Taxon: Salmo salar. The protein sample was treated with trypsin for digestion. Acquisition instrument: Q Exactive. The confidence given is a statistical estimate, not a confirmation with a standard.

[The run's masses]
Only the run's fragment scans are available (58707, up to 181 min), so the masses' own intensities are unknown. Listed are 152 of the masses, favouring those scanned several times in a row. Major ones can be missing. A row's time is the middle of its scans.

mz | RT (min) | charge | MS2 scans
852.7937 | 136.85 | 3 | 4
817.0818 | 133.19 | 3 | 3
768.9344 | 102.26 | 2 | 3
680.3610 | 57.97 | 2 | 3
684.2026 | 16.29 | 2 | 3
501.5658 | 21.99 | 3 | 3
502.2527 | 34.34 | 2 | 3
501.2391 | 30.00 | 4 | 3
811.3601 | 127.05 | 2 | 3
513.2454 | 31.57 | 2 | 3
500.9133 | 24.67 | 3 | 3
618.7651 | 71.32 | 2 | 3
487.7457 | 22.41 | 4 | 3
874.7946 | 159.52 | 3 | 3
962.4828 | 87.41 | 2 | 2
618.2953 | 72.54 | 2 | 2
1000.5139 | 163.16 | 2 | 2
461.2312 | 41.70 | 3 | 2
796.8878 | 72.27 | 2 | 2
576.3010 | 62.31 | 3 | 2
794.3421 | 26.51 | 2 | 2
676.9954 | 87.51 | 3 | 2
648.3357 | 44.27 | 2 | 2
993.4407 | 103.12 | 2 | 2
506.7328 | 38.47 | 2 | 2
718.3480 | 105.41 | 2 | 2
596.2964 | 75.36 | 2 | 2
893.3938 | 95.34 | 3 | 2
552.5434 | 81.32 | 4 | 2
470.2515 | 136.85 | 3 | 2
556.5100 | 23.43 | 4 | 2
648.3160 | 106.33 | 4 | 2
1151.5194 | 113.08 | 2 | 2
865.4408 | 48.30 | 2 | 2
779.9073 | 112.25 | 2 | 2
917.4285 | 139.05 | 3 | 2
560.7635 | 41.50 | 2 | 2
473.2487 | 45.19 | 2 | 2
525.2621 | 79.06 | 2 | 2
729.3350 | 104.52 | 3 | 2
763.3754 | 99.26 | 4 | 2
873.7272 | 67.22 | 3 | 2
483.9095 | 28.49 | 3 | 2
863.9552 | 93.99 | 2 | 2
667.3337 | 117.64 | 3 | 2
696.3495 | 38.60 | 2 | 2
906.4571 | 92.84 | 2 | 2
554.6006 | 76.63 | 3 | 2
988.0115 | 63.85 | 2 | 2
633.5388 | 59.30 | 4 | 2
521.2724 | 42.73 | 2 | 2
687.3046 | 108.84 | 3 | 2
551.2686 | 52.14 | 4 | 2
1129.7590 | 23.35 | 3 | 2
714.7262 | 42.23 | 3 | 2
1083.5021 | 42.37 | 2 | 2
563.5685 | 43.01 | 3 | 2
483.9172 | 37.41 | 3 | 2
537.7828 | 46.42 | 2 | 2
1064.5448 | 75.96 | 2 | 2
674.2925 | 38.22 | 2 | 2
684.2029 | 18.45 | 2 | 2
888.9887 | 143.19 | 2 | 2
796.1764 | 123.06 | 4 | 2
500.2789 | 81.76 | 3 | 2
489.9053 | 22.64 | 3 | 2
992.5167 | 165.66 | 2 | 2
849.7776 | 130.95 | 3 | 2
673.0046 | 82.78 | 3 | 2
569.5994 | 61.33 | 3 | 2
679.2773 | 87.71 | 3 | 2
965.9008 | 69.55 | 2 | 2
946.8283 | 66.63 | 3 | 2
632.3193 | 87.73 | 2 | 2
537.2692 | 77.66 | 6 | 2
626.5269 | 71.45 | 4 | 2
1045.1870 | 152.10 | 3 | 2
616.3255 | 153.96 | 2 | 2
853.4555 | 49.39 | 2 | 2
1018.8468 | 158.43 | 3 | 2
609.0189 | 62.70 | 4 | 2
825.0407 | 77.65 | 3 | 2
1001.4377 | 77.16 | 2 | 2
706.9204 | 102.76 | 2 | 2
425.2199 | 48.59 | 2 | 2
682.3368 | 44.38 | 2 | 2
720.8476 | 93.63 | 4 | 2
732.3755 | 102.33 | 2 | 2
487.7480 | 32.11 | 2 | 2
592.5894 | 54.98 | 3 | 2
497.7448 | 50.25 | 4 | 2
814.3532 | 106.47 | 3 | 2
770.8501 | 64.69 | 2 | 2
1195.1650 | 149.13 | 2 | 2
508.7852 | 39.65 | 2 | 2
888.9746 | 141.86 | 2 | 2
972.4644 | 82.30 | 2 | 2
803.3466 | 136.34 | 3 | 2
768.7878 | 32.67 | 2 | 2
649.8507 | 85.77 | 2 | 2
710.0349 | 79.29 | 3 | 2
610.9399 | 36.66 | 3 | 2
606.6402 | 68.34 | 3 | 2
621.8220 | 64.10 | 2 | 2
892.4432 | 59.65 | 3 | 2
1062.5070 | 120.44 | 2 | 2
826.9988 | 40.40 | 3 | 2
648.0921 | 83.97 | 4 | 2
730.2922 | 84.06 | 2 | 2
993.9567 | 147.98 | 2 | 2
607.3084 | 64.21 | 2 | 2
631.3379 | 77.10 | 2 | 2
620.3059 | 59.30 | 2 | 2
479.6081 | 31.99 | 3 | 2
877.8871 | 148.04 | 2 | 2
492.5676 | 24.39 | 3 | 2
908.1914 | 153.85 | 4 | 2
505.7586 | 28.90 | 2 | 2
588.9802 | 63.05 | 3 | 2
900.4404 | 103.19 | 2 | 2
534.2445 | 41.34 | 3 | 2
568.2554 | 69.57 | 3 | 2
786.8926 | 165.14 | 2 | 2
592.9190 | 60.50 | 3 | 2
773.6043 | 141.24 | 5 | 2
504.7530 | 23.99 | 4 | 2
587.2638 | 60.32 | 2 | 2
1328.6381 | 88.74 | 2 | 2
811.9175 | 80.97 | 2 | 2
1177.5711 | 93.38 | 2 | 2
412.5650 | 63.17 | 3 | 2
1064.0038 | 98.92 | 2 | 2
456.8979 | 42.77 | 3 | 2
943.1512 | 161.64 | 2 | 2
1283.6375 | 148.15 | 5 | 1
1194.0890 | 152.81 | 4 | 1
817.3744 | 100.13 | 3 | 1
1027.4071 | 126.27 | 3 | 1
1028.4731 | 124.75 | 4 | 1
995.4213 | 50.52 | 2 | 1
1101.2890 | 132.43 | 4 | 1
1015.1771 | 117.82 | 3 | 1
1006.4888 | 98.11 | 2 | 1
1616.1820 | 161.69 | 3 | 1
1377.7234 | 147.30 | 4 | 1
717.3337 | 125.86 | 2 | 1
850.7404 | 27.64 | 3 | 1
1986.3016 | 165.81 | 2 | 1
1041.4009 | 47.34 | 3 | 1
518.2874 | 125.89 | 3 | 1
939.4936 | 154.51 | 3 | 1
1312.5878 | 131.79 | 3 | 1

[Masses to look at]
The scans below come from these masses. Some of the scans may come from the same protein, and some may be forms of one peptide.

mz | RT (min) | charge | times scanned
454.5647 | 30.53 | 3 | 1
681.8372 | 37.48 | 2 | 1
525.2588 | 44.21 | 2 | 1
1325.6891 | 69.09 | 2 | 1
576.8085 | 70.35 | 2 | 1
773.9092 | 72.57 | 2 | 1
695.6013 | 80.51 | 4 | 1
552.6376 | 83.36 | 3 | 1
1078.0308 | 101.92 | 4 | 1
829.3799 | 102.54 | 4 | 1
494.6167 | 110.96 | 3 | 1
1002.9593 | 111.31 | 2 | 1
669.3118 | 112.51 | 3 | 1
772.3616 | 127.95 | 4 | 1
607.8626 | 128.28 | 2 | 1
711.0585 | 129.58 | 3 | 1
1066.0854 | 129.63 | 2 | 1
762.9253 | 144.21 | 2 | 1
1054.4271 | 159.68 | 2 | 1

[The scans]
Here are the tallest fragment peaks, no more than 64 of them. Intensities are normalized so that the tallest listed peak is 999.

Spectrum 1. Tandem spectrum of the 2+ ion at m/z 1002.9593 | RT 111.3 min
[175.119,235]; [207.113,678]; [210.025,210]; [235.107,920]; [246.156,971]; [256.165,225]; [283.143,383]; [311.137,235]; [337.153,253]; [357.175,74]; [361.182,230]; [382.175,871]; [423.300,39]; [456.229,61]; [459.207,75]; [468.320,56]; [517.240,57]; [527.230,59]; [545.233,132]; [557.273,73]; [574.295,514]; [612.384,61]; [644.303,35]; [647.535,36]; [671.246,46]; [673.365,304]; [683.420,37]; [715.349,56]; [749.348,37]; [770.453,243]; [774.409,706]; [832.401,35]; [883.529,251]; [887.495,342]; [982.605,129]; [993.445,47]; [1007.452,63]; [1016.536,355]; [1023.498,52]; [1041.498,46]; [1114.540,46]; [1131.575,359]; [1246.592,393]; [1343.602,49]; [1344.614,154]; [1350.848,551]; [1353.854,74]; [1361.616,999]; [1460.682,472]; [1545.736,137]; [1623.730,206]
Interpretation: SFFYVDDDELTVNVDAR
Certainty: near certain
Not ruled out: nothing close
Labelled peaks:
[175.119,235] "y1"; [207.113,678] "a2"; [210.025,210] "none"; [235.107,920] "b2"; [246.156,971] "y2"; [256.165,225] "none"; [283.143,383] "FY-CO internal"; [311.137,235] "FY internal"; [337.153,253] "none"; [357.175,74] "none"; [361.182,230] "y3"; [382.175,871] "b3"; [423.300,39] "none"; [456.229,61] "none"; [459.207,75] "DELT internal"; [468.320,56] "none"; [517.240,57] "a4"; [527.230,59] "b4-H2O"; [545.233,132] "b4"; [557.273,73] "y5-NH3"; [574.295,514] "y5"; [612.384,61] "none"; [644.303,35] "b5"; [647.535,36] "none"; [671.246,46] "none"; [673.365,304] "y6"; [683.420,37] "none"; [715.349,56] "none"; [749.348,37] "none"; [770.453,243] "none"; [774.409,706] "y7"; [832.401,35] "none"; [883.529,251] "none"; [887.495,342] "y8"; [982.605,129] "none"; [993.445,47] "none"; [1007.452,63] "none"; [1016.536,355] "y9"; [1023.498,52] "none"; [1041.498,46] "none"; [1114.540,46] "y10-NH3"; [1131.575,359] "y10"; [1246.592,393] "y11"; [1343.602,49] "y12-H2O"; [1344.614,154] "none"; [1350.848,551] "none"; [1353.854,74] "none"; [1361.616,999] "y12"; [1460.682,472] "y13"; [1545.736,137] "none"; [1623.730,206] "y14"

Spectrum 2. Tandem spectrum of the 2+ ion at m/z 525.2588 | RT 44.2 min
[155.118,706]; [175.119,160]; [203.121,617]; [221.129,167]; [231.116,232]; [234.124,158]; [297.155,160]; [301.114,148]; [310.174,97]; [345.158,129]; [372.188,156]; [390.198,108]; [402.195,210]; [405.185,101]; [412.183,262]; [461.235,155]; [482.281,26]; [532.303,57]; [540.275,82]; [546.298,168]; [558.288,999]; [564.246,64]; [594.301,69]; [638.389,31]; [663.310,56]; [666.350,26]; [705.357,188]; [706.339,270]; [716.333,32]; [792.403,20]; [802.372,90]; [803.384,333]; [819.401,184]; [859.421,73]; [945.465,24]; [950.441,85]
Interpretation: VMNFPAQDK
Certainty: near certain
Not ruled out: nothing close
Labelled peaks:
[155.118,706] "none"; [175.119,160] "none"; [203.121,617] "a2"; [221.129,167] "none"; [231.116,232] "b2"; [234.124,158] "none"; [297.155,160] "PAQ internal"; [301.114,148] "none"; [310.174,97] "none"; [345.158,129] "b3"; [372.188,156] "y3-H2O"; [390.198,108] "y3"; [402.195,210] "none"; [405.185,101] "none"; [412.183,262] "PAQD internal"; [461.235,155] "y4"; [482.281,26] "none"; [532.303,57] "none"; [540.275,82] "y5-H2O"; [546.298,168] "none"; [558.288,999] "y5"; [564.246,64] "none"; [594.301,69] "none"; [638.389,31] "none"; [663.310,56] "none"; [666.350,26] "none"; [705.357,188] "y6"; [706.339,270] "none"; [716.333,32] "none"; [792.403,20] "none"; [802.372,90] "y7-NH3"; [803.384,333] "none"; [819.401,184] "y7"; [859.421,73] "none"; [945.465,24] "none"; [950.441,85] "y8"

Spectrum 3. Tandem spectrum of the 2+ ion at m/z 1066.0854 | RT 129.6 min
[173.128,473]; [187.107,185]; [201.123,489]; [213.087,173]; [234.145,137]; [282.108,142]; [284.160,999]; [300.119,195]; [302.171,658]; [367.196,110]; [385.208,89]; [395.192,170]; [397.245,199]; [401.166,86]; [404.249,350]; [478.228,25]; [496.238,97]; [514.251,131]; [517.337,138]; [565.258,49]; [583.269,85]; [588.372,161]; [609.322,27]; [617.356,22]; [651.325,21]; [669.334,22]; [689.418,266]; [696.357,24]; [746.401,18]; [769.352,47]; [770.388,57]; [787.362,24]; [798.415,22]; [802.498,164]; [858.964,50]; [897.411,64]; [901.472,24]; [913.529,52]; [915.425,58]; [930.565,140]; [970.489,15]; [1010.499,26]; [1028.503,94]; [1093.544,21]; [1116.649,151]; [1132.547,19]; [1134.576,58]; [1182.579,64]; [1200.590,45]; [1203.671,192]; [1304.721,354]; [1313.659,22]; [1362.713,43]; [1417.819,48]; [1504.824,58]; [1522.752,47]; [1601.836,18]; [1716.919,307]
Interpretation: SITLPDSITSWQITAIGLSK
Certainty: near certain
Not ruled out: nothing close
Labelled peaks:
[173.128,473] "a2"; [187.107,185] "none"; [201.123,489] "b2"; [213.087,173] "PD internal"; [234.145,137] "y2"; [282.108,142] "PDS-H2O internal"; [284.160,999] "b3-H2O"; [300.119,195] "PDS internal"; [302.171,658] "b3"; [367.196,110] "none"; [385.208,89] "none"; [395.192,170] "none"; [397.245,199] "b4-H2O"; [401.166,86] "none"; [404.249,350] "y4"; [478.228,25] "none"; [496.238,97] "none"; [514.251,131] "PDSIT internal"; [517.337,138] "y5"; [565.258,49] "none"; [583.269,85] "none"; [588.372,161] "y6"; [609.322,27] "b6-H2O"; [617.356,22] "none"; [651.325,21] "none"; [669.334,22] "none"; [689.418,266] "y7"; [696.357,24] "b7-H2O"; [746.401,18] "none"; [769.352,47] "none"; [770.388,57] "none"; [787.362,24] "none"; [798.415,22] "none"; [802.498,164] "y8"; [858.964,50] "y16^2"; [897.411,64] "none"; [901.472,24] "none"; [913.529,52] "y9-NH3"; [915.425,58] "none"; [930.565,140] "y9"; [970.489,15] "none"; [1010.499,26] "none"; [1028.503,94] "none"; [1093.544,21] "none"; [1116.649,151] "y10"; [1132.547,19] "none"; [1134.576,58] "none"; [1182.579,64] "none"; [1200.590,45] "none"; [1203.671,192] "y11"; [1304.721,354] "y12"; [1313.659,22] "none"; [1362.713,43] "none"; [1417.819,48] "y13"; [1504.824,58] "y14"; [1522.752,47] "none"; [1601.836,18] "y15-H2O"; [1716.919,307] "y16"

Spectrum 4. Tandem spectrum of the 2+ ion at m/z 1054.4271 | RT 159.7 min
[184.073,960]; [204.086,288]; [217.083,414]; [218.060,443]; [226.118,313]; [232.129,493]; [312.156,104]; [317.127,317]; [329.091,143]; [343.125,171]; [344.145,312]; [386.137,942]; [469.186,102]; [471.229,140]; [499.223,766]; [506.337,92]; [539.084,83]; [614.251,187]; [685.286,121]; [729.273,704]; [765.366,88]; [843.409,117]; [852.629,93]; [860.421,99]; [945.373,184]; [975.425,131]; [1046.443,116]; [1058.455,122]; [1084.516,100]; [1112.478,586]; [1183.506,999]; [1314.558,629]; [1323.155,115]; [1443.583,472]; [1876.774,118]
Interpretation: C[+39.9949]LEIDDFVHAMESEGC[+57.0215]VN
Certainty: likely
Not ruled out: nothing close
Labelled peaks:
[184.073,960] "none"; [204.086,288] "none"; [217.083,414] "ES internal"; [218.060,443] "GC[+57.0215] internal"; [226.118,313] "none"; [232.129,493] "y2"; [312.156,104] "none"; [317.127,317] "GC[+57.0215]V internal"; [329.091,143] "none"; [343.125,171] "none"; [344.145,312] "IDD internal"; [386.137,942] "b3"; [469.186,102] "HAME internal"; [471.229,140] "a4"; [499.223,766] "b4"; [506.337,92] "none"; [539.084,83] "none"; [614.251,187] "b5"; [685.286,121] "none"; [729.273,704] "b6"; [765.366,88] "none"; [843.409,117] "none"; [852.629,93] "none"; [860.421,99] "none"; [945.373,184] "none"; [975.425,131] "b8"; [1046.443,116] "none"; [1058.455,122] "none"; [1084.516,100] "none"; [1112.478,586] "b9"; [1183.506,999] "b10"; [1314.558,629] "b11"; [1323.155,115] "none"; [1443.583,472] "b12"; [1876.774,118] "none"

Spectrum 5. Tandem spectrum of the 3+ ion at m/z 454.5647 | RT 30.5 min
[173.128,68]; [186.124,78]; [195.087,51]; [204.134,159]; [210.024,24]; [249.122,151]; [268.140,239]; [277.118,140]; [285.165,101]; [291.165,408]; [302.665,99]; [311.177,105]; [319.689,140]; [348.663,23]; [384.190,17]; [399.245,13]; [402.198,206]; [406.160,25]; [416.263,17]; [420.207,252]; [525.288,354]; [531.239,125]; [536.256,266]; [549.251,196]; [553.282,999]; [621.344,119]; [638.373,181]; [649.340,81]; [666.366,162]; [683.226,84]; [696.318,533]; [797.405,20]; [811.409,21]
Interpretation: QRPNGIFEESGK
Certainty: near certain
Not ruled out: nothing close
Labelled peaks:
[173.128,68] "none"; [186.124,78] "y2-H2O"; [195.087,51] "none"; [204.134,159] "y2"; [210.024,24] "none"; [249.122,151] "FE-CO internal"; [268.140,239] "b2-NH3"; [277.118,140] "FE internal"; [285.165,101] "b2"; [291.165,408] "y3"; [302.665,99] "none"; [311.177,105] "none"; [319.689,140] "none"; [348.663,23] "y6^2"; [384.190,17] "none"; [399.245,13] "none"; [402.198,206] "y4-H2O"; [406.160,25] "FEE internal"; [416.263,17] "none"; [420.207,252] "y4"; [525.288,354] "a5"; [531.239,125] "y5-H2O"; [536.256,266] "none"; [549.251,196] "y5"; [553.282,999] "b5"; [621.344,119] "none"; [638.373,181] "a6"; [649.340,81] "b6-NH3"; [666.366,162] "b6"; [683.226,84] "none"; [696.318,533] "y6"; [797.405,20] "none"; [811.409,21] "none"

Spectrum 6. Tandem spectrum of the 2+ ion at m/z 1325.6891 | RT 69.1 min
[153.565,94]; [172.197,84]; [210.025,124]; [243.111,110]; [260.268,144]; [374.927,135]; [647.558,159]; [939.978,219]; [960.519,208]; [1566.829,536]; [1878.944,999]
Interpretation: SGALTNQVPNTPASTHISVTGEQLAR via the M+1 peak
Certainty: toss-up
Not ruled out: nothing close
Labelled peaks:
[153.565,94] "none"; [172.197,84] "none"; [210.025,124] "none"; [243.111,110] "NQ internal"; [260.268,144] "none"; [374.927,135] "none"; [647.558,159] "none"; [939.978,219] "y18^2"; [960.519,208] "y9"; [1566.829,536] "y15"; [1878.944,999] "y18"

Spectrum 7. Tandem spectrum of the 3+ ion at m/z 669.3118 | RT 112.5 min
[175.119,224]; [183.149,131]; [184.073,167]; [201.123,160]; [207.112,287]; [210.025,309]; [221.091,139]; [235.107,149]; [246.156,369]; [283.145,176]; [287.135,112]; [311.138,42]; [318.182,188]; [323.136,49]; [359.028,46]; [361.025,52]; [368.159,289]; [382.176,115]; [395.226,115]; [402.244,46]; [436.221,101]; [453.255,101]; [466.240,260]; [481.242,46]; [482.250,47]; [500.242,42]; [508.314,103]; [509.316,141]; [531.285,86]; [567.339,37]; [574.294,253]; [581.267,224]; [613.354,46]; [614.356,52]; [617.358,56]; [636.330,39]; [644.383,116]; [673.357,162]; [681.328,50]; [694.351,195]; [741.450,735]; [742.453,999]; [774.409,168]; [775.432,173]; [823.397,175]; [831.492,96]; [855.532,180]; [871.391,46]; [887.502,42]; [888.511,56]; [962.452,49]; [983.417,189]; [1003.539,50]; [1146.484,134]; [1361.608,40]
Interpretation: SFFYVDDDELTVNVDAR via the M+1 peak
Certainty: near certain
Not ruled out: nothing close
Labelled peaks:
[175.119,224] "y1"; [183.149,131] "none"; [184.073,167] "none"; [201.123,160] "none"; [207.112,287] "a2"; [210.025,309] "none"; [221.091,139] "none"; [235.107,149] "b2"; [246.156,369] "y2"; [283.145,176] "none"; [287.135,112] "none"; [311.138,42] "none"; [318.182,188] "none"; [323.136,49] "none"; [359.028,46] "none"; [361.025,52] "none"; [368.159,289] "none"; [382.176,115] "b3"; [395.226,115] "none"; [402.244,46] "none"; [436.221,101] "none"; [453.255,101] "none"; [466.240,260] "none"; [481.242,46] "none"; [482.250,47] "none"; [500.242,42] "none"; [508.314,103] "none"; [509.316,141] "none"; [531.285,86] "none"; [567.339,37] "none"; [574.294,253] "y5"; [581.267,224] "none"; [613.354,46] "none"; [614.356,52] "none"; [617.358,56] "none"; [636.330,39] "none"; [644.383,116] "none"; [673.357,162] "y6"; [681.328,50] "none"; [694.351,195] "none"; [741.450,735] "none"; [742.453,999] "none"; [774.409,168] "y7"; [775.432,173] "none"; [823.397,175] "none"; [831.492,96] "none"; [855.532,180] "none"; [871.391,46] "none"; [887.502,42] "y8"; [888.511,56] "y8+i"; [962.452,49] "none"; [983.417,189] "none"; [1003.539,50] "none"; [1146.484,134] "none"; [1361.608,40] "y12"

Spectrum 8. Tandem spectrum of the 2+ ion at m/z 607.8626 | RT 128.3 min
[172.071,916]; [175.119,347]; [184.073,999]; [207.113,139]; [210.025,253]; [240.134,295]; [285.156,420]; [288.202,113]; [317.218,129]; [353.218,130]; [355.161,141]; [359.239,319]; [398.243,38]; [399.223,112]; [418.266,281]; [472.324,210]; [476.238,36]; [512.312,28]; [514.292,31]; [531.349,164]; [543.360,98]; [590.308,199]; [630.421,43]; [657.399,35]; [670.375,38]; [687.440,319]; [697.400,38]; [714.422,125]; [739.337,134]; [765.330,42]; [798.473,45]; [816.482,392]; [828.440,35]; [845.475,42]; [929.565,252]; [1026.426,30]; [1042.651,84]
Interpretation: VEGLERLTGLK
Certainty: very likely
Not ruled out: nothing close
Labelled peaks:
[172.071,916] "none"; [175.119,347] "none"; [184.073,999] "none"; [207.113,139] "none"; [210.025,253] "none"; [240.134,295] "none"; [285.156,420] "none"; [288.202,113] "none"; [317.218,129] "y3"; [353.218,130] "none"; [355.161,141] "none"; [359.239,319] "none"; [398.243,38] "none"; [399.223,112] "b4"; [418.266,281] "y4"; [472.324,210] "none"; [476.238,36] "none"; [512.312,28] "none"; [514.292,31] "none"; [531.349,164] "y5"; [543.360,98] "none"; [590.308,199] "none"; [630.421,43] "none"; [657.399,35] "none"; [670.375,38] "none"; [687.440,319] "none"; [697.400,38] "none"; [714.422,125] "none"; [739.337,134] "none"; [765.330,42] "none"; [798.473,45] "none"; [816.482,392] "none"; [828.440,35] "none"; [845.475,42] "none"; [929.565,252] "none"; [1026.426,30] "none"; [1042.651,84] "none"

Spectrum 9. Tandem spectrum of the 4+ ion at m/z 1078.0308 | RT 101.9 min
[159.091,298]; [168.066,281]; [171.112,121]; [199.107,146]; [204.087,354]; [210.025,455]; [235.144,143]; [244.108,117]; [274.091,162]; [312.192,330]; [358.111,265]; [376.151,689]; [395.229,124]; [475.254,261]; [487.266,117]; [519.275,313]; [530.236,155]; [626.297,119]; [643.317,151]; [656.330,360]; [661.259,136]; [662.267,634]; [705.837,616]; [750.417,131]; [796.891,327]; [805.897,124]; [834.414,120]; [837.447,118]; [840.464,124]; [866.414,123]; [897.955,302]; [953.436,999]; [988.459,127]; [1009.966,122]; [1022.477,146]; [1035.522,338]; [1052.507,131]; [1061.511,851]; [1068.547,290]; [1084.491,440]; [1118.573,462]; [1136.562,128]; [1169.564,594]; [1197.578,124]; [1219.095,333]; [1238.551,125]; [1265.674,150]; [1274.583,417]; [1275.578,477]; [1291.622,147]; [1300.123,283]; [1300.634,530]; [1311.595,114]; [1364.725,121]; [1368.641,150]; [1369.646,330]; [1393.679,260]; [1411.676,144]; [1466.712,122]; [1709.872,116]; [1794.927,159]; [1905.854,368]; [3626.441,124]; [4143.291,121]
Interpretation: TPLYFKPGMPYDISVYVTN[+0.9840]PDDSPAKDIDVEALHKDEK
Certainty: very likely
Not ruled out: nothing close
Labelled peaks:
[159.091,298] "none"; [168.066,281] "none"; [171.112,121] "a2"; [199.107,146] "b2"; [204.087,354] "none"; [210.025,455] "none"; [235.144,143] "none"; [244.108,117] "none"; [274.091,162] "none"; [312.192,330] "b3"; [358.111,265] "none"; [376.151,689] "PYD internal"; [395.229,124] "none"; [475.254,261] "b4"; [487.266,117] "none"; [519.275,313] "y4"; [530.236,155] "none"; [626.297,119] "none"; [643.317,151] "none"; [656.330,360] "y5"; [661.259,136] "PGMPYD internal"; [662.267,634] "none"; [705.837,616] "b12^2"; [750.417,131] "b6"; [796.891,327] "b14-H2O^2"; [805.897,124] "b14^2"; [834.414,120] "none"; [837.447,118] "none"; [840.464,124] "y7"; [866.414,123] "none"; [897.955,302] "y16^2"; [953.436,999] "none"; [988.459,127] "none"; [1009.966,122] "none"; [1022.477,146] "none"; [1035.522,338] "b9"; [1052.507,131] "y19-H2O^2"; [1061.511,851] "y19^2"; [1068.547,290] "none"; [1084.491,440] "none"; [1118.573,462] "none"; [1136.562,128] "none"; [1169.564,594] "y21^2"; [1197.578,124] "none"; [1219.095,333] "y22^2"; [1238.551,125] "none"; [1265.674,150] "none"; [1274.583,417] "none"; [1275.578,477] "none"; [1291.622,147] "y23-H2O^2"; [1300.123,283] "none"; [1300.634,530] "y23^2"; [1311.595,114] "none"; [1364.725,121] "none"; [1368.641,150] "none"; [1369.646,330] "none"; [1393.679,260] "y25^2"; [1411.676,144] "none"; [1466.712,122] "none"; [1709.872,116] "b15"; [1794.927,159] "y16"; [1905.854,368] "none"; [3626.441,124] "none"; [4143.291,121] "none"

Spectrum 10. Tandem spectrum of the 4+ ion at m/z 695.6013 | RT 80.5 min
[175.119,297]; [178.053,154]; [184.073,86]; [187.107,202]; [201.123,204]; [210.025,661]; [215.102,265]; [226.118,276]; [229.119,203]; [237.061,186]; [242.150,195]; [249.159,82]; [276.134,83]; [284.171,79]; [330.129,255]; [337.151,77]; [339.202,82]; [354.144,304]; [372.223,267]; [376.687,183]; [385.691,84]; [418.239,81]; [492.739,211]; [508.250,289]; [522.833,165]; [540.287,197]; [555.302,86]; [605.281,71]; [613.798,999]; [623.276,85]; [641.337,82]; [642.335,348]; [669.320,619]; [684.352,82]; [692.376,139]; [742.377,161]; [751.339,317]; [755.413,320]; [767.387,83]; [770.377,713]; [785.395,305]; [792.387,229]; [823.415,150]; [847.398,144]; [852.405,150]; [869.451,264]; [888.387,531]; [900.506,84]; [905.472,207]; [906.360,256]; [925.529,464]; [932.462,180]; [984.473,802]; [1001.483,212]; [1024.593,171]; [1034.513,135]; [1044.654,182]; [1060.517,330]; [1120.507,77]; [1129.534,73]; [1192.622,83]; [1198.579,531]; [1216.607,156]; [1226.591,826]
Interpretation: RPGTQTEVDVDLLQPQIHQDAFDR via the M+1 peak
Certainty: near certain
Not ruled out: nothing close
Labelled peaks:
[175.119,297] "y1"; [178.053,154] "none"; [184.073,86] "none"; [187.107,202] "VD-CO internal"; [201.123,204] "EV-CO internal"; [210.025,661] "none"; [215.102,265] "VD internal"; [226.118,276] "QP internal"; [229.119,203] "EV internal"; [237.061,186] "none"; [242.150,195] "LQ internal"; [249.159,82] "none"; [276.134,83] "none"; [284.171,79] "none"; [330.129,255] "DVD internal"; [337.151,77] "none"; [339.202,82] "LQP internal"; [354.144,304] "none"; [372.223,267] "none"; [376.687,183] "b7-H2O^2"; [385.691,84] "b7^2"; [418.239,81] "none"; [492.739,211] "b9^2"; [508.250,289] "y4"; [522.833,165] "none"; [540.287,197] "b5"; [555.302,86] "none"; [605.281,71] "y10-NH3^2"; [613.798,999] "y10^2"; [623.276,85] "y5"; [641.337,82] "b6"; [642.335,348] "b6+i"; [669.320,619] "y11-NH3^2"; [684.352,82] "none"; [692.376,139] "none"; [742.377,161] "none"; [751.339,317] "y6"; [755.413,320] "none"; [767.387,83] "none"; [770.377,713] "b7"; [785.395,305] "none"; [792.387,229] "none"; [823.415,150] "y21^3"; [847.398,144] "none"; [852.405,150] "none"; [869.451,264] "b8"; [888.387,531] "y7"; [900.506,84] "none"; [905.472,207] "none"; [906.360,256] "none"; [925.529,464] "none"; [932.462,180] "none"; [984.473,802] "b9"; [1001.483,212] "y8"; [1024.593,171] "none"; [1034.513,135] "none"; [1044.654,182] "none"; [1060.517,330] "y18-H2O^2"; [1120.507,77] "none"; [1129.534,73] "y9"; [1192.622,83] "none"; [1198.579,531] "b11"; [1216.607,156] "none"; [1226.591,826] "y10"

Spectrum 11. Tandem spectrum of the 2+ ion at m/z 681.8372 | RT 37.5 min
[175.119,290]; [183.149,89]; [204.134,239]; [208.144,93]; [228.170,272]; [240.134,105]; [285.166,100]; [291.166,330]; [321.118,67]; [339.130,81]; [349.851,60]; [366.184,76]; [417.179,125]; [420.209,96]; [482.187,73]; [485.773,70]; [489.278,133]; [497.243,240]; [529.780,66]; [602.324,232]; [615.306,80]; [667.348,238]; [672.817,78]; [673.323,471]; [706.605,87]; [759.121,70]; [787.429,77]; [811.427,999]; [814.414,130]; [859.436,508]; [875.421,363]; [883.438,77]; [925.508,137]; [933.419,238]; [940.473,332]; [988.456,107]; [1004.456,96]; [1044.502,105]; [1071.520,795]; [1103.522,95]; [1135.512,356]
Compared with scan 5, this peptide measures about 0.99 Da heavier. The peaks in common include that scan's b2, y2, y3 and y4. Moved by the same mass: scan 5's b6 to 667.348.
Interpretation: QRPN[+0.9840]GIFEESGK
Certainty: very likely
Not ruled out: nothing close
Labelled peaks:
[175.119,290] "none"; [183.149,89] "none"; [204.134,239] "y2"; [208.144,93] "none"; [228.170,272] "none"; [240.134,105] "none"; [285.166,100] "b2"; [291.166,330] "y3"; [321.118,67] "none"; [339.130,81] "none"; [349.851,60] "none"; [366.184,76] "none"; [417.179,125] "none"; [420.209,96] "y4"; [482.187,73] "none"; [485.773,70] "none"; [489.278,133] "none"; [497.243,240] "b4"; [529.780,66] "none"; [602.324,232] "none"; [615.306,80] "none"; [667.348,238] "b6"; [672.817,78] "p-H2O^2"; [673.323,471] "p-NH3^2"; [706.605,87] "none"; [759.121,70] "none"; [787.429,77] "none"; [811.427,999] "none"; [814.414,130] "b7"; [859.436,508] "none"; [875.421,363] "none"; [883.438,77] "none"; [925.508,137] "none"; [933.419,238] "none"; [940.473,332] "none"; [988.456,107] "none"; [1004.456,96] "none"; [1044.502,105] "none"; [1071.520,795] "none"; [1103.522,95] "none"; [1135.512,356] "none"

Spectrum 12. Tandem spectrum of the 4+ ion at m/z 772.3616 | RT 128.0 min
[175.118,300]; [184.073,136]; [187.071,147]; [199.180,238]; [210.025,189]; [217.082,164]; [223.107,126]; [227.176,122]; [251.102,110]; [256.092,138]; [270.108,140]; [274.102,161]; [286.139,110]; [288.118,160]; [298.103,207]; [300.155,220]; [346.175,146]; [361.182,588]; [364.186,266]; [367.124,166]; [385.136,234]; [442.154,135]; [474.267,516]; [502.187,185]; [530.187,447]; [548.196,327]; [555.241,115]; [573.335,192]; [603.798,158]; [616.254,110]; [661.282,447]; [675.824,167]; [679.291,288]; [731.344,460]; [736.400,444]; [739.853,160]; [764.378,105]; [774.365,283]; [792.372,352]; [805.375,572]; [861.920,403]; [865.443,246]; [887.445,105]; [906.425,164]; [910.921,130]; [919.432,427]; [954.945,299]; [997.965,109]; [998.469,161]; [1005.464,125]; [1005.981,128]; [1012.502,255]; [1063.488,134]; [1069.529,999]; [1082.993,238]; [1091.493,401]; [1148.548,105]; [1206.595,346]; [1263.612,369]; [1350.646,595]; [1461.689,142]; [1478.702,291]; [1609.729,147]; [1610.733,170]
Interpretation: EGESYLLIGDTADLMQSGHGFEYVLGER
Certainty: very likely
Not ruled out: nothing close
Labelled peaks:
[175.118,300] "y1"; [184.073,136] "none"; [187.071,147] "b2"; [199.180,238] "LL-CO internal"; [210.025,189] "none"; [217.082,164] "ES internal"; [223.107,126] "SY-CO internal"; [227.176,122] "LL internal"; [251.102,110] "SY internal"; [256.092,138] "GES-H2O internal"; [270.108,140] "none"; [274.102,161] "GES internal"; [286.139,110] "IGD internal"; [288.118,160] "a3"; [298.103,207] "b3-H2O"; [300.155,220] "ADL internal"; [346.175,146] "SYL-H2O internal"; [361.182,588] "y3"; [364.186,266] "SYL internal"; [367.124,166] "none"; [385.136,234] "b4-H2O"; [442.154,135] "none"; [474.267,516] "y4"; [502.187,185] "none"; [530.187,447] "none"; [548.196,327] "b5-H2O"; [555.241,115] "none"; [573.335,192] "y5"; [603.798,158] "y10^2"; [616.254,110] "none"; [661.282,447] "b6-H2O"; [675.824,167] "y12^2"; [679.291,288] "b6"; [731.344,460] "y13-NH3^2"; [736.400,444] "y6"; [739.853,160] "y13^2"; [764.378,105] "a7"; [774.365,283] "b7-H2O"; [792.372,352] "b7"; [805.375,572] "y14^2"; [861.920,403] "y15^2"; [865.443,246] "y7"; [887.445,105] "b8-H2O"; [906.425,164] "none"; [910.921,130] "y16-NH3^2"; [919.432,427] "y16^2"; [954.945,299] "y17^2"; [997.965,109] "none"; [998.469,161] "none"; [1005.464,125] "y18^2"; [1005.981,128] "none"; [1012.502,255] "y8"; [1063.488,134] "none"; [1069.529,999] "y9"; [1082.993,238] "y20-NH3^2"; [1091.493,401] "y20^2"; [1148.548,105] "none"; [1206.595,346] "y10"; [1263.612,369] "y11"; [1350.646,595] "y12"; [1461.689,142] "y13-NH3"; [1478.702,291] "y13"; [1609.729,147] "y14"; [1610.733,170] "y14+i"

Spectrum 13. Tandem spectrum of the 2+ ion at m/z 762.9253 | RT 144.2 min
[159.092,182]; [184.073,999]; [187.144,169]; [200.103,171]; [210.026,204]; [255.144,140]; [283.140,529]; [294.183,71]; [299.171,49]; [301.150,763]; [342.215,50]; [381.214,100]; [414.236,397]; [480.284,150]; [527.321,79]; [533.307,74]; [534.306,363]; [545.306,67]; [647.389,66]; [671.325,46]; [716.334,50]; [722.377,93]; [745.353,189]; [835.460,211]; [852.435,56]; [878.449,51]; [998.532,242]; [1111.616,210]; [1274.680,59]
Interpretation: [+43.0058]-GSLIIYLNQVSFK
Certainty: very likely
Not ruled out: nothing close
Labelled peaks:
[159.092,182] "none"; [184.073,999] "none"; [187.144,169] "none"; [200.103,171] "none"; [210.026,204] "none"; [255.144,140] "none"; [283.140,529] "b3-H2O"; [294.183,71] "y2"; [299.171,49] "none"; [301.150,763] "b3"; [342.215,50] "none"; [381.214,100] "y3"; [414.236,397] "b4"; [480.284,150] "y4"; [527.321,79] "b5"; [533.307,74] "none"; [534.306,363] "none"; [545.306,67] "none"; [647.389,66] "none"; [671.325,46] "none"; [716.334,50] "none"; [722.377,93] "y6"; [745.353,189] "none"; [835.460,211] "y7"; [852.435,56] "none"; [878.449,51] "none"; [998.532,242] "y8"; [1111.616,210] "y9"; [1274.680,59] "none"

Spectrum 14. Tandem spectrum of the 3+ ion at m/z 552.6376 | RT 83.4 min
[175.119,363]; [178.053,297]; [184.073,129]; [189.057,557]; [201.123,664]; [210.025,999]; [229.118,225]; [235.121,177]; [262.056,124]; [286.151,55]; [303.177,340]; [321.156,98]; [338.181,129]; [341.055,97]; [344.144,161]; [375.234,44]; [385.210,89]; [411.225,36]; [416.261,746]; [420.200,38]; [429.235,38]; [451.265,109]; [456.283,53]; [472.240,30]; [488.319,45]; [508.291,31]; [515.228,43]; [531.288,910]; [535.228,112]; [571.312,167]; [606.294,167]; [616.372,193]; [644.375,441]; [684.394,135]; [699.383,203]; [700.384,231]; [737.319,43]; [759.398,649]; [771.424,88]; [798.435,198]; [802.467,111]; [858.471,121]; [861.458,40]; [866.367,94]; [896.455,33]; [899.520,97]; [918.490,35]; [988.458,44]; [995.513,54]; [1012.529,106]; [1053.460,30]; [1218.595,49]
Interpretation: VKDIDLNVDIDIAGR
Certainty: near certain
Not ruled out: nothing close
Labelled peaks:
[175.119,363] "y1"; [178.053,297] "none"; [184.073,129] "none"; [189.057,557] "none"; [201.123,664] "DI-CO internal"; [210.025,999] "none"; [229.118,225] "DI internal"; [235.121,177] "none"; [262.056,124] "none"; [286.151,55] "y3-NH3"; [303.177,340] "y3"; [321.156,98] "none"; [338.181,129] "none"; [341.055,97] "none"; [344.144,161] "DID internal"; [375.234,44] "none"; [385.210,89] "none"; [411.225,36] "none"; [416.261,746] "y4"; [420.200,38] "none"; [429.235,38] "none"; [451.265,109] "none"; [456.283,53] "b4"; [472.240,30] "KDID internal"; [488.319,45] "none"; [508.291,31] "none"; [515.228,43] "none"; [531.288,910] "y5"; [535.228,112] "none"; [571.312,167] "b5"; [606.294,167] "none"; [616.372,193] "none"; [644.375,441] "y6"; [684.394,135] "b6"; [699.383,203] "none"; [700.384,231] "none"; [737.319,43] "none"; [759.398,649] "y7"; [771.424,88] "none"; [798.435,198] "b7"; [802.467,111] "none"; [858.471,121] "y8"; [861.458,40] "none"; [866.367,94] "none"; [896.455,33] "none"; [899.520,97] "none"; [918.490,35] "none"; [988.458,44] "none"; [995.513,54] "b9-NH3"; [1012.529,106] "b9"; [1053.460,30] "none"; [1218.595,49] "none"

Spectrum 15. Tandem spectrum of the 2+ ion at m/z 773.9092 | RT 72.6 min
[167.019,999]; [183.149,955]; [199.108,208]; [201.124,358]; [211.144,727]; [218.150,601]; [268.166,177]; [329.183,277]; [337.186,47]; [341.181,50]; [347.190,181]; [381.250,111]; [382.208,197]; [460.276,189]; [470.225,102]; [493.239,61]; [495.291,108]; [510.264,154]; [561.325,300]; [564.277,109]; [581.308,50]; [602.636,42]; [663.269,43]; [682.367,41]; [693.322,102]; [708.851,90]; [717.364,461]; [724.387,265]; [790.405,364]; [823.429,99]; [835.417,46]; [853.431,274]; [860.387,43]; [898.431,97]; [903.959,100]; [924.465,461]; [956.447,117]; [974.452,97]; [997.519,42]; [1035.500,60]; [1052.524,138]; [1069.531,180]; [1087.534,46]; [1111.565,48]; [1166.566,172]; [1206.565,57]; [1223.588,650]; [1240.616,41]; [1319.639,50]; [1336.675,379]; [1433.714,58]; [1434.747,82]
Interpretation: LPLGNQAEYTLEAK
Certainty: likely
Not ruled out: nothing close
Labelled peaks:
[167.019,999] "none"; [183.149,955] "a2"; [199.108,208] "none"; [201.124,358] "y2-NH3"; [211.144,727] "b2"; [218.150,601] "y2"; [268.166,177] "PLG internal"; [329.183,277] "y3-H2O"; [337.186,47] "none"; [341.181,50] "none"; [347.190,181] "y3"; [381.250,111] "b4"; [382.208,197] "PLGN internal"; [460.276,189] "y4"; [470.225,102] "none"; [493.239,61] "none"; [495.291,108] "b5"; [510.264,154] "PLGNQ internal"; [561.325,300] "y5"; [564.277,109] "none"; [581.308,50] "none"; [602.636,42] "none"; [663.269,43] "none"; [682.367,41] "none"; [693.322,102] "none"; [708.851,90] "y13-NH3^2"; [717.364,461] "y13^2"; [724.387,265] "y6"; [790.405,364] "none"; [823.429,99] "b8"; [835.417,46] "y7-H2O"; [853.431,274] "y7"; [860.387,43] "none"; [898.431,97] "none"; [903.959,100] "none"; [924.465,461] "y8"; [956.447,117] "none"; [974.452,97] "none"; [997.519,42] "none"; [1035.500,60] "y9-NH3"; [1052.524,138] "y9"; [1069.531,180] "b10-H2O"; [1087.534,46] "b10"; [1111.565,48] "none"; [1166.566,172] "y10"; [1206.565,57] "y11-NH3"; [1223.588,650] "y11"; [1240.616,41] "none"; [1319.639,50] "y12-NH3"; [1336.675,379] "y12"; [1433.714,58] "y13"; [1434.747,82] "none"

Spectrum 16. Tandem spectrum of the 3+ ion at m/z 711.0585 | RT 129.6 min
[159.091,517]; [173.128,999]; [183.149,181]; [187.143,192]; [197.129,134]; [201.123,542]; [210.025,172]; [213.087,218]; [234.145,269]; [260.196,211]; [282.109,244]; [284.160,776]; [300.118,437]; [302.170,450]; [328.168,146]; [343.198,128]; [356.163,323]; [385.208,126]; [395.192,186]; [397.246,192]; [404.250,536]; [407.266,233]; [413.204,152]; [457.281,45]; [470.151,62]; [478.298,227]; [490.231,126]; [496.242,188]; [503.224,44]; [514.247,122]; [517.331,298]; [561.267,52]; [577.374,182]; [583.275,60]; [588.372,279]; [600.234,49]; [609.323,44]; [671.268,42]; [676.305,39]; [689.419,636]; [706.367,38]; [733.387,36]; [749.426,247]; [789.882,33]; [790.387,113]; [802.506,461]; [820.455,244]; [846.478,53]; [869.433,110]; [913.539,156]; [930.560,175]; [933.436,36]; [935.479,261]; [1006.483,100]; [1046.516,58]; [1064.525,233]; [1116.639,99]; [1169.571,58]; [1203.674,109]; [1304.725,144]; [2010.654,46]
The same neutral mass as scan 3, in a different charge state and at about the same time. Shared peaks include scan 3's y5, y6, y7, y8, y9, y10, y11 and y12.
Interpretation: SITLPDSITSWQITAIGLSK
Certainty: near certain
Not ruled out: nothing close
Labelled peaks:
[159.091,517] "immonium W"; [173.128,999] "a2"; [183.149,181] "none"; [187.143,192] "none"; [197.129,134] "none"; [201.123,542] "b2"; [210.025,172] "none"; [213.087,218] "PD internal"; [234.145,269] "y2"; [260.196,211] "none"; [282.109,244] "PDS-H2O internal"; [284.160,776] "b3-H2O"; [300.118,437] "PDS internal"; [302.170,450] "b3"; [328.168,146] "none"; [343.198,128] "QIT internal"; [356.163,323] "none"; [385.208,126] "none"; [395.192,186] "none"; [397.246,192] "b4-H2O"; [404.250,536] "y4"; [407.266,233] "none"; [413.204,152] "LPDS internal"; [457.281,45] "none"; [470.151,62] "none"; [478.298,227] "none"; [490.231,126] "none"; [496.242,188] "none"; [503.224,44] "TSWQ internal"; [514.247,122] "PDSIT internal"; [517.331,298] "y5"; [561.267,52] "none"; [577.374,182] "none"; [583.275,60] "none"; [588.372,279] "y6"; [600.234,49] "none"; [609.323,44] "b6-H2O"; [671.268,42] "none"; [676.305,39] "none"; [689.419,636] "y7"; [706.367,38] "none"; [733.387,36] "none"; [749.426,247] "none"; [789.882,33] "none"; [790.387,113] "none"; [802.506,461] "y8"; [820.455,244] "none"; [846.478,53] "none"; [869.433,110] "none"; [913.539,156] "y9-NH3"; [930.560,175] "y9"; [933.436,36] "none"; [935.479,261] "none"; [1006.483,100] "none"; [1046.516,58] "none"; [1064.525,233] "none"; [1116.639,99] "y10"; [1169.571,58] "none"; [1203.674,109] "y11"; [1304.725,144] "y12"; [2010.654,46] "none"

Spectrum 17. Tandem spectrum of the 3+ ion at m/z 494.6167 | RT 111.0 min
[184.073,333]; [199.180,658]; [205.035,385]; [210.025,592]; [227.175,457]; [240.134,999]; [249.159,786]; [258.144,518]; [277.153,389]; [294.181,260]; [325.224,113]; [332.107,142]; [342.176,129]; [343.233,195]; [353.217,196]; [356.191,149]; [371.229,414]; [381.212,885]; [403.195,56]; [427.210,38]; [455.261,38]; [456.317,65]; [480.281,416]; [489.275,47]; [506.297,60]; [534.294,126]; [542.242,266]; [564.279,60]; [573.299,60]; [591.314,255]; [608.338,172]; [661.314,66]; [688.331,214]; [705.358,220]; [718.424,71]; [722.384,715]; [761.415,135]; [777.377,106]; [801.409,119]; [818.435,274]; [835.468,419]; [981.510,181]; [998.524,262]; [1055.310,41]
Relative to scan 13, the neutral mass is about 43.01 Da lighter. Shared peaks include scan 13's y2, y3, y4, y6, y7 and y8. Moved by the same mass: scan 13's b3 to 258.144, b4 to 371.229.
Interpretation: GSLIIYLNQVSFK
Certainty: near certain
Not ruled out: nothing close
Labelled peaks:
[184.073,333] "none"; [199.180,658] "LI-CO internal"; [205.035,385] "none"; [210.025,592] "none"; [227.175,457] "LI internal"; [240.134,999] "b3-H2O"; [249.159,786] "none"; [258.144,518] "b3"; [277.153,389] "y2-NH3"; [294.181,260] "y2"; [325.224,113] "none"; [332.107,142] "none"; [342.176,129] "NQV internal"; [343.233,195] "a4"; [353.217,196] "b4-H2O"; [356.191,149] "LNQ internal"; [371.229,414] "b4"; [381.212,885] "y3"; [403.195,56] "none"; [427.210,38] "none"; [455.261,38] "LNQV internal"; [456.317,65] "none"; [480.281,416] "y4"; [489.275,47] "none"; [506.297,60] "none"; [534.294,126] "none"; [542.242,266] "none"; [564.279,60] "none"; [573.299,60] "none"; [591.314,255] "y5-NH3"; [608.338,172] "y5"; [661.314,66] "none"; [688.331,214] "none"; [705.358,220] "y6-NH3"; [718.424,71] "none"; [722.384,715] "y6"; [761.415,135] "none"; [777.377,106] "none"; [801.409,119] "none"; [818.435,274] "y7-NH3"; [835.468,419] "y7"; [981.510,181] "y8-NH3"; [998.524,262] "y8"; [1055.310,41] "none"

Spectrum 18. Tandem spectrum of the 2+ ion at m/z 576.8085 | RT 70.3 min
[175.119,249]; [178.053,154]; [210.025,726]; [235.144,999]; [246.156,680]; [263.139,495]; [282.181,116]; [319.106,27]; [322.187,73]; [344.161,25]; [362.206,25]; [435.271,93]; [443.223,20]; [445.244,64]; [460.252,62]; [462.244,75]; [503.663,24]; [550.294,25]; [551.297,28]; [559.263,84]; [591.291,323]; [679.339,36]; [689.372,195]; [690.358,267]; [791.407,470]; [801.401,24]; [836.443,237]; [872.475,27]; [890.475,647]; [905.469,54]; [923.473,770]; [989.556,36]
Interpretation: YVVTVMVDAR
Certainty: near certain
Not ruled out: nothing close
Labelled peaks:
[175.119,249] "y1"; [178.053,154] "none"; [210.025,726] "none"; [235.144,999] "a2"; [246.156,680] "y2"; [263.139,495] "b2"; [282.181,116] "none"; [319.106,27] "none"; [322.187,73] "none"; [344.161,25] "none"; [362.206,25] "b3"; [435.271,93] "none"; [443.223,20] "y4-NH3"; [445.244,64] "b4-H2O"; [460.252,62] "y4"; [462.244,75] "none"; [503.663,24] "none"; [550.294,25] "none"; [551.297,28] "none"; [559.263,84] "none"; [591.291,323] "y5"; [679.339,36] "none"; [689.372,195] "none"; [690.358,267] "y6"; [791.407,470] "y7"; [801.401,24] "none"; [836.443,237] "none"; [872.475,27] "none"; [890.475,647] "y8"; [905.469,54] "none"; [923.473,770] "none"; [989.556,36] "none"
Probable second peptide in the scan: AC[+57.0215]SFINTWR [z=2] - b3 319.106, y3 462.244, y5 689.372, y6 836.443, y7 923.473

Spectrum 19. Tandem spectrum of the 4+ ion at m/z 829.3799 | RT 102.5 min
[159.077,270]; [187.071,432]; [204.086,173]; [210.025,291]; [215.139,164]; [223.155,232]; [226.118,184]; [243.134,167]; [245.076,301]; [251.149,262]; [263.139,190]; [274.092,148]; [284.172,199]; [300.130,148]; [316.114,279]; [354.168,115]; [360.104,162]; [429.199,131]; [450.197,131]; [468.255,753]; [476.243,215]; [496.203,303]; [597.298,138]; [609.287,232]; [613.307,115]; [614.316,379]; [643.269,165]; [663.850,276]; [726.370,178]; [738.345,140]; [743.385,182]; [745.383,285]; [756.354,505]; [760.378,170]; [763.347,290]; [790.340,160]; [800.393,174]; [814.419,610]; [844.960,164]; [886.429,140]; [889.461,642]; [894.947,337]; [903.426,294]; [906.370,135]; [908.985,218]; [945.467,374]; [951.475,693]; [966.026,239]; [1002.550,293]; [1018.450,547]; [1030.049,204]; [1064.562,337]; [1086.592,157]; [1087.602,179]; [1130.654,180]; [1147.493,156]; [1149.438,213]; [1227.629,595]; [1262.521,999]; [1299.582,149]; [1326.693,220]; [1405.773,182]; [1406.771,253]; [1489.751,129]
Interpretation: IPEGPDFFDEDYTGNQYVYLHAQFPSHK
Certainty: near certain
Not ruled out: nothing close
Labelled peaks:
[159.077,270] "TG internal"; [187.071,432] "EG internal"; [204.086,173] "none"; [210.025,291] "none"; [215.139,164] "none"; [223.155,232] "LH-CO internal"; [226.118,184] "y4-NH3^2"; [243.134,167] "none"; [245.076,301] "DE internal"; [251.149,262] "LH internal"; [263.139,190] "YV internal"; [274.092,148] "none"; [284.172,199] "y2"; [300.130,148] "GNQ internal"; [316.114,279] "none"; [354.168,115] "none"; [360.104,162] "DED internal"; [429.199,131] "none"; [450.197,131] "none"; [468.255,753] "y4"; [476.243,215] "y8^2"; [496.203,303] "PEGPD internal"; [597.298,138] "none"; [609.287,232] "b6"; [613.307,115] "none"; [614.316,379] "y10^2"; [643.269,165] "PEGPDF internal"; [663.850,276] "y11^2"; [726.370,178] "none"; [738.345,140] "b7-H2O"; [743.385,182] "y6"; [745.383,285] "y12^2"; [756.354,505] "b7"; [760.378,170] "none"; [763.347,290] "none"; [790.340,160] "none"; [800.393,174] "none"; [814.419,610] "y7"; [844.960,164] "none"; [886.429,140] "y15-NH3^2"; [889.461,642] "none"; [894.947,337] "y15^2"; [903.426,294] "b8"; [906.370,135] "none"; [908.985,218] "none"; [945.467,374] "y16^2"; [951.475,693] "y8"; [966.026,239] "none"; [1002.550,293] "none"; [1018.450,547] "b9"; [1030.049,204] "none"; [1064.562,337] "y9"; [1086.592,157] "none"; [1087.602,179] "none"; [1130.654,180] "none"; [1147.493,156] "b10"; [1149.438,213] "none"; [1227.629,595] "y10"; [1262.521,999] "b11"; [1299.582,149] "none"; [1326.693,220] "y11"; [1405.773,182] "none"; [1406.771,253] "none"; [1489.751,129] "y12"

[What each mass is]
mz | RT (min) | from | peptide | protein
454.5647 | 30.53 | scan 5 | QRPNGIFEESGK | LOW QUALITY PROTEIN: complement C3 (A0A1S3PMF1)
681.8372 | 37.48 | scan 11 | QRPN[+0.9840]GIFEESGK | LOW QUALITY PROTEIN: complement C3 (A0A1S3PMF1)
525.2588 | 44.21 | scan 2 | VMNFPAQDK | LOW QUALITY PROTEIN: complement C3 (A0A1S3PMF1)
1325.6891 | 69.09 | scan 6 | SGALTNQVPNTPASTHISVTGEQLAR via the M+1 peak (uncertain) | LOW QUALITY PROTEIN: complement C3 (A0A1S3PMF1), if the peptide is right
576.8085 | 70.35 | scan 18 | YVVTVMVDAR | LOW QUALITY PROTEIN: complement C3 (A0A1S3PMF1)
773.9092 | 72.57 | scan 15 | LPLGNQAEYTLEAK (uncertain) | -
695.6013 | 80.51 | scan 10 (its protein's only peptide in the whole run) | RPGTQTEVDVDLLQPQIHQDAFDR via the M+1 peak | fn1a (rests on one peptide)
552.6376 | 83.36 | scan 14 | VKDIDLNVDIDIAGR | LOW QUALITY PROTEIN: complement C3 (A0A1S3PMF1)
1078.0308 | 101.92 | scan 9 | TPLYFKPGMPYDISVYVTN[+0.9840]PDDSPAKDIDVEALHKDEK | LOW QUALITY PROTEIN: complement C3 (A0A1S3PMF1)
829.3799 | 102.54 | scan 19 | IPEGPDFFDEDYTGNQYVYLHAQFPSHK | LOW QUALITY PROTEIN: complement C3 (A0A1S3PMF1)
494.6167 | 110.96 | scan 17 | GSLIIYLNQVSFK | LOW QUALITY PROTEIN: complement C3 (A0A1S3PMF1)
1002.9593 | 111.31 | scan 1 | SFFYVDDDELTVNVDAR | LOW QUALITY PROTEIN: complement C3 (A0A1S3PMF1)
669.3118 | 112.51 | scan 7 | SFFYVDDDELTVNVDAR via the M+1 peak | LOW QUALITY PROTEIN: complement C3 (A0A1S3PMF1)
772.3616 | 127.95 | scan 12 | EGESYLLIGDTADLMQSGHGFEYVLGER | LOW QUALITY PROTEIN: complement C3 (A0A1S3PMF1)
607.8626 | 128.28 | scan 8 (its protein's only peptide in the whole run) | VEGLERLTGLK | ppp1r7 (rests on one peptide)
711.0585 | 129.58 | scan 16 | SITLPDSITSWQITAIGLSK | LOW QUALITY PROTEIN: complement C3 (A0A1S3PMF1)
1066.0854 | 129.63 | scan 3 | SITLPDSITSWQITAIGLSK | LOW QUALITY PROTEIN: complement C3 (A0A1S3PMF1)
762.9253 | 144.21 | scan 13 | [+43.0058]-GSLIIYLNQVSFK | LOW QUALITY PROTEIN: complement C3 (A0A1S3PMF1)
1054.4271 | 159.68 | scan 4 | C[+39.9949]LEIDDFVHAMESEGC[+57.0215]VN (uncertain) | LOW QUALITY PROTEIN: complement C3 (A0A1S3PMF1), if the peptide is right

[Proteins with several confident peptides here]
- Scans 1, 2, 3, 5, 7, 9, 11, 12, 13, 14, 16, 17, 18 and 19: 10 peptides of LOW QUALITY PROTEIN: complement C3 (LOC106586139, A0A1S3PMF1). These scans cover residues 59-67, 90-117, 240-256, 356-393, 781-800, 870-879, 1098-1109, 1276-1290, 1428-1440 and 1583-1610 of its 1649 residues. Scans 4 and 6 may belong here too.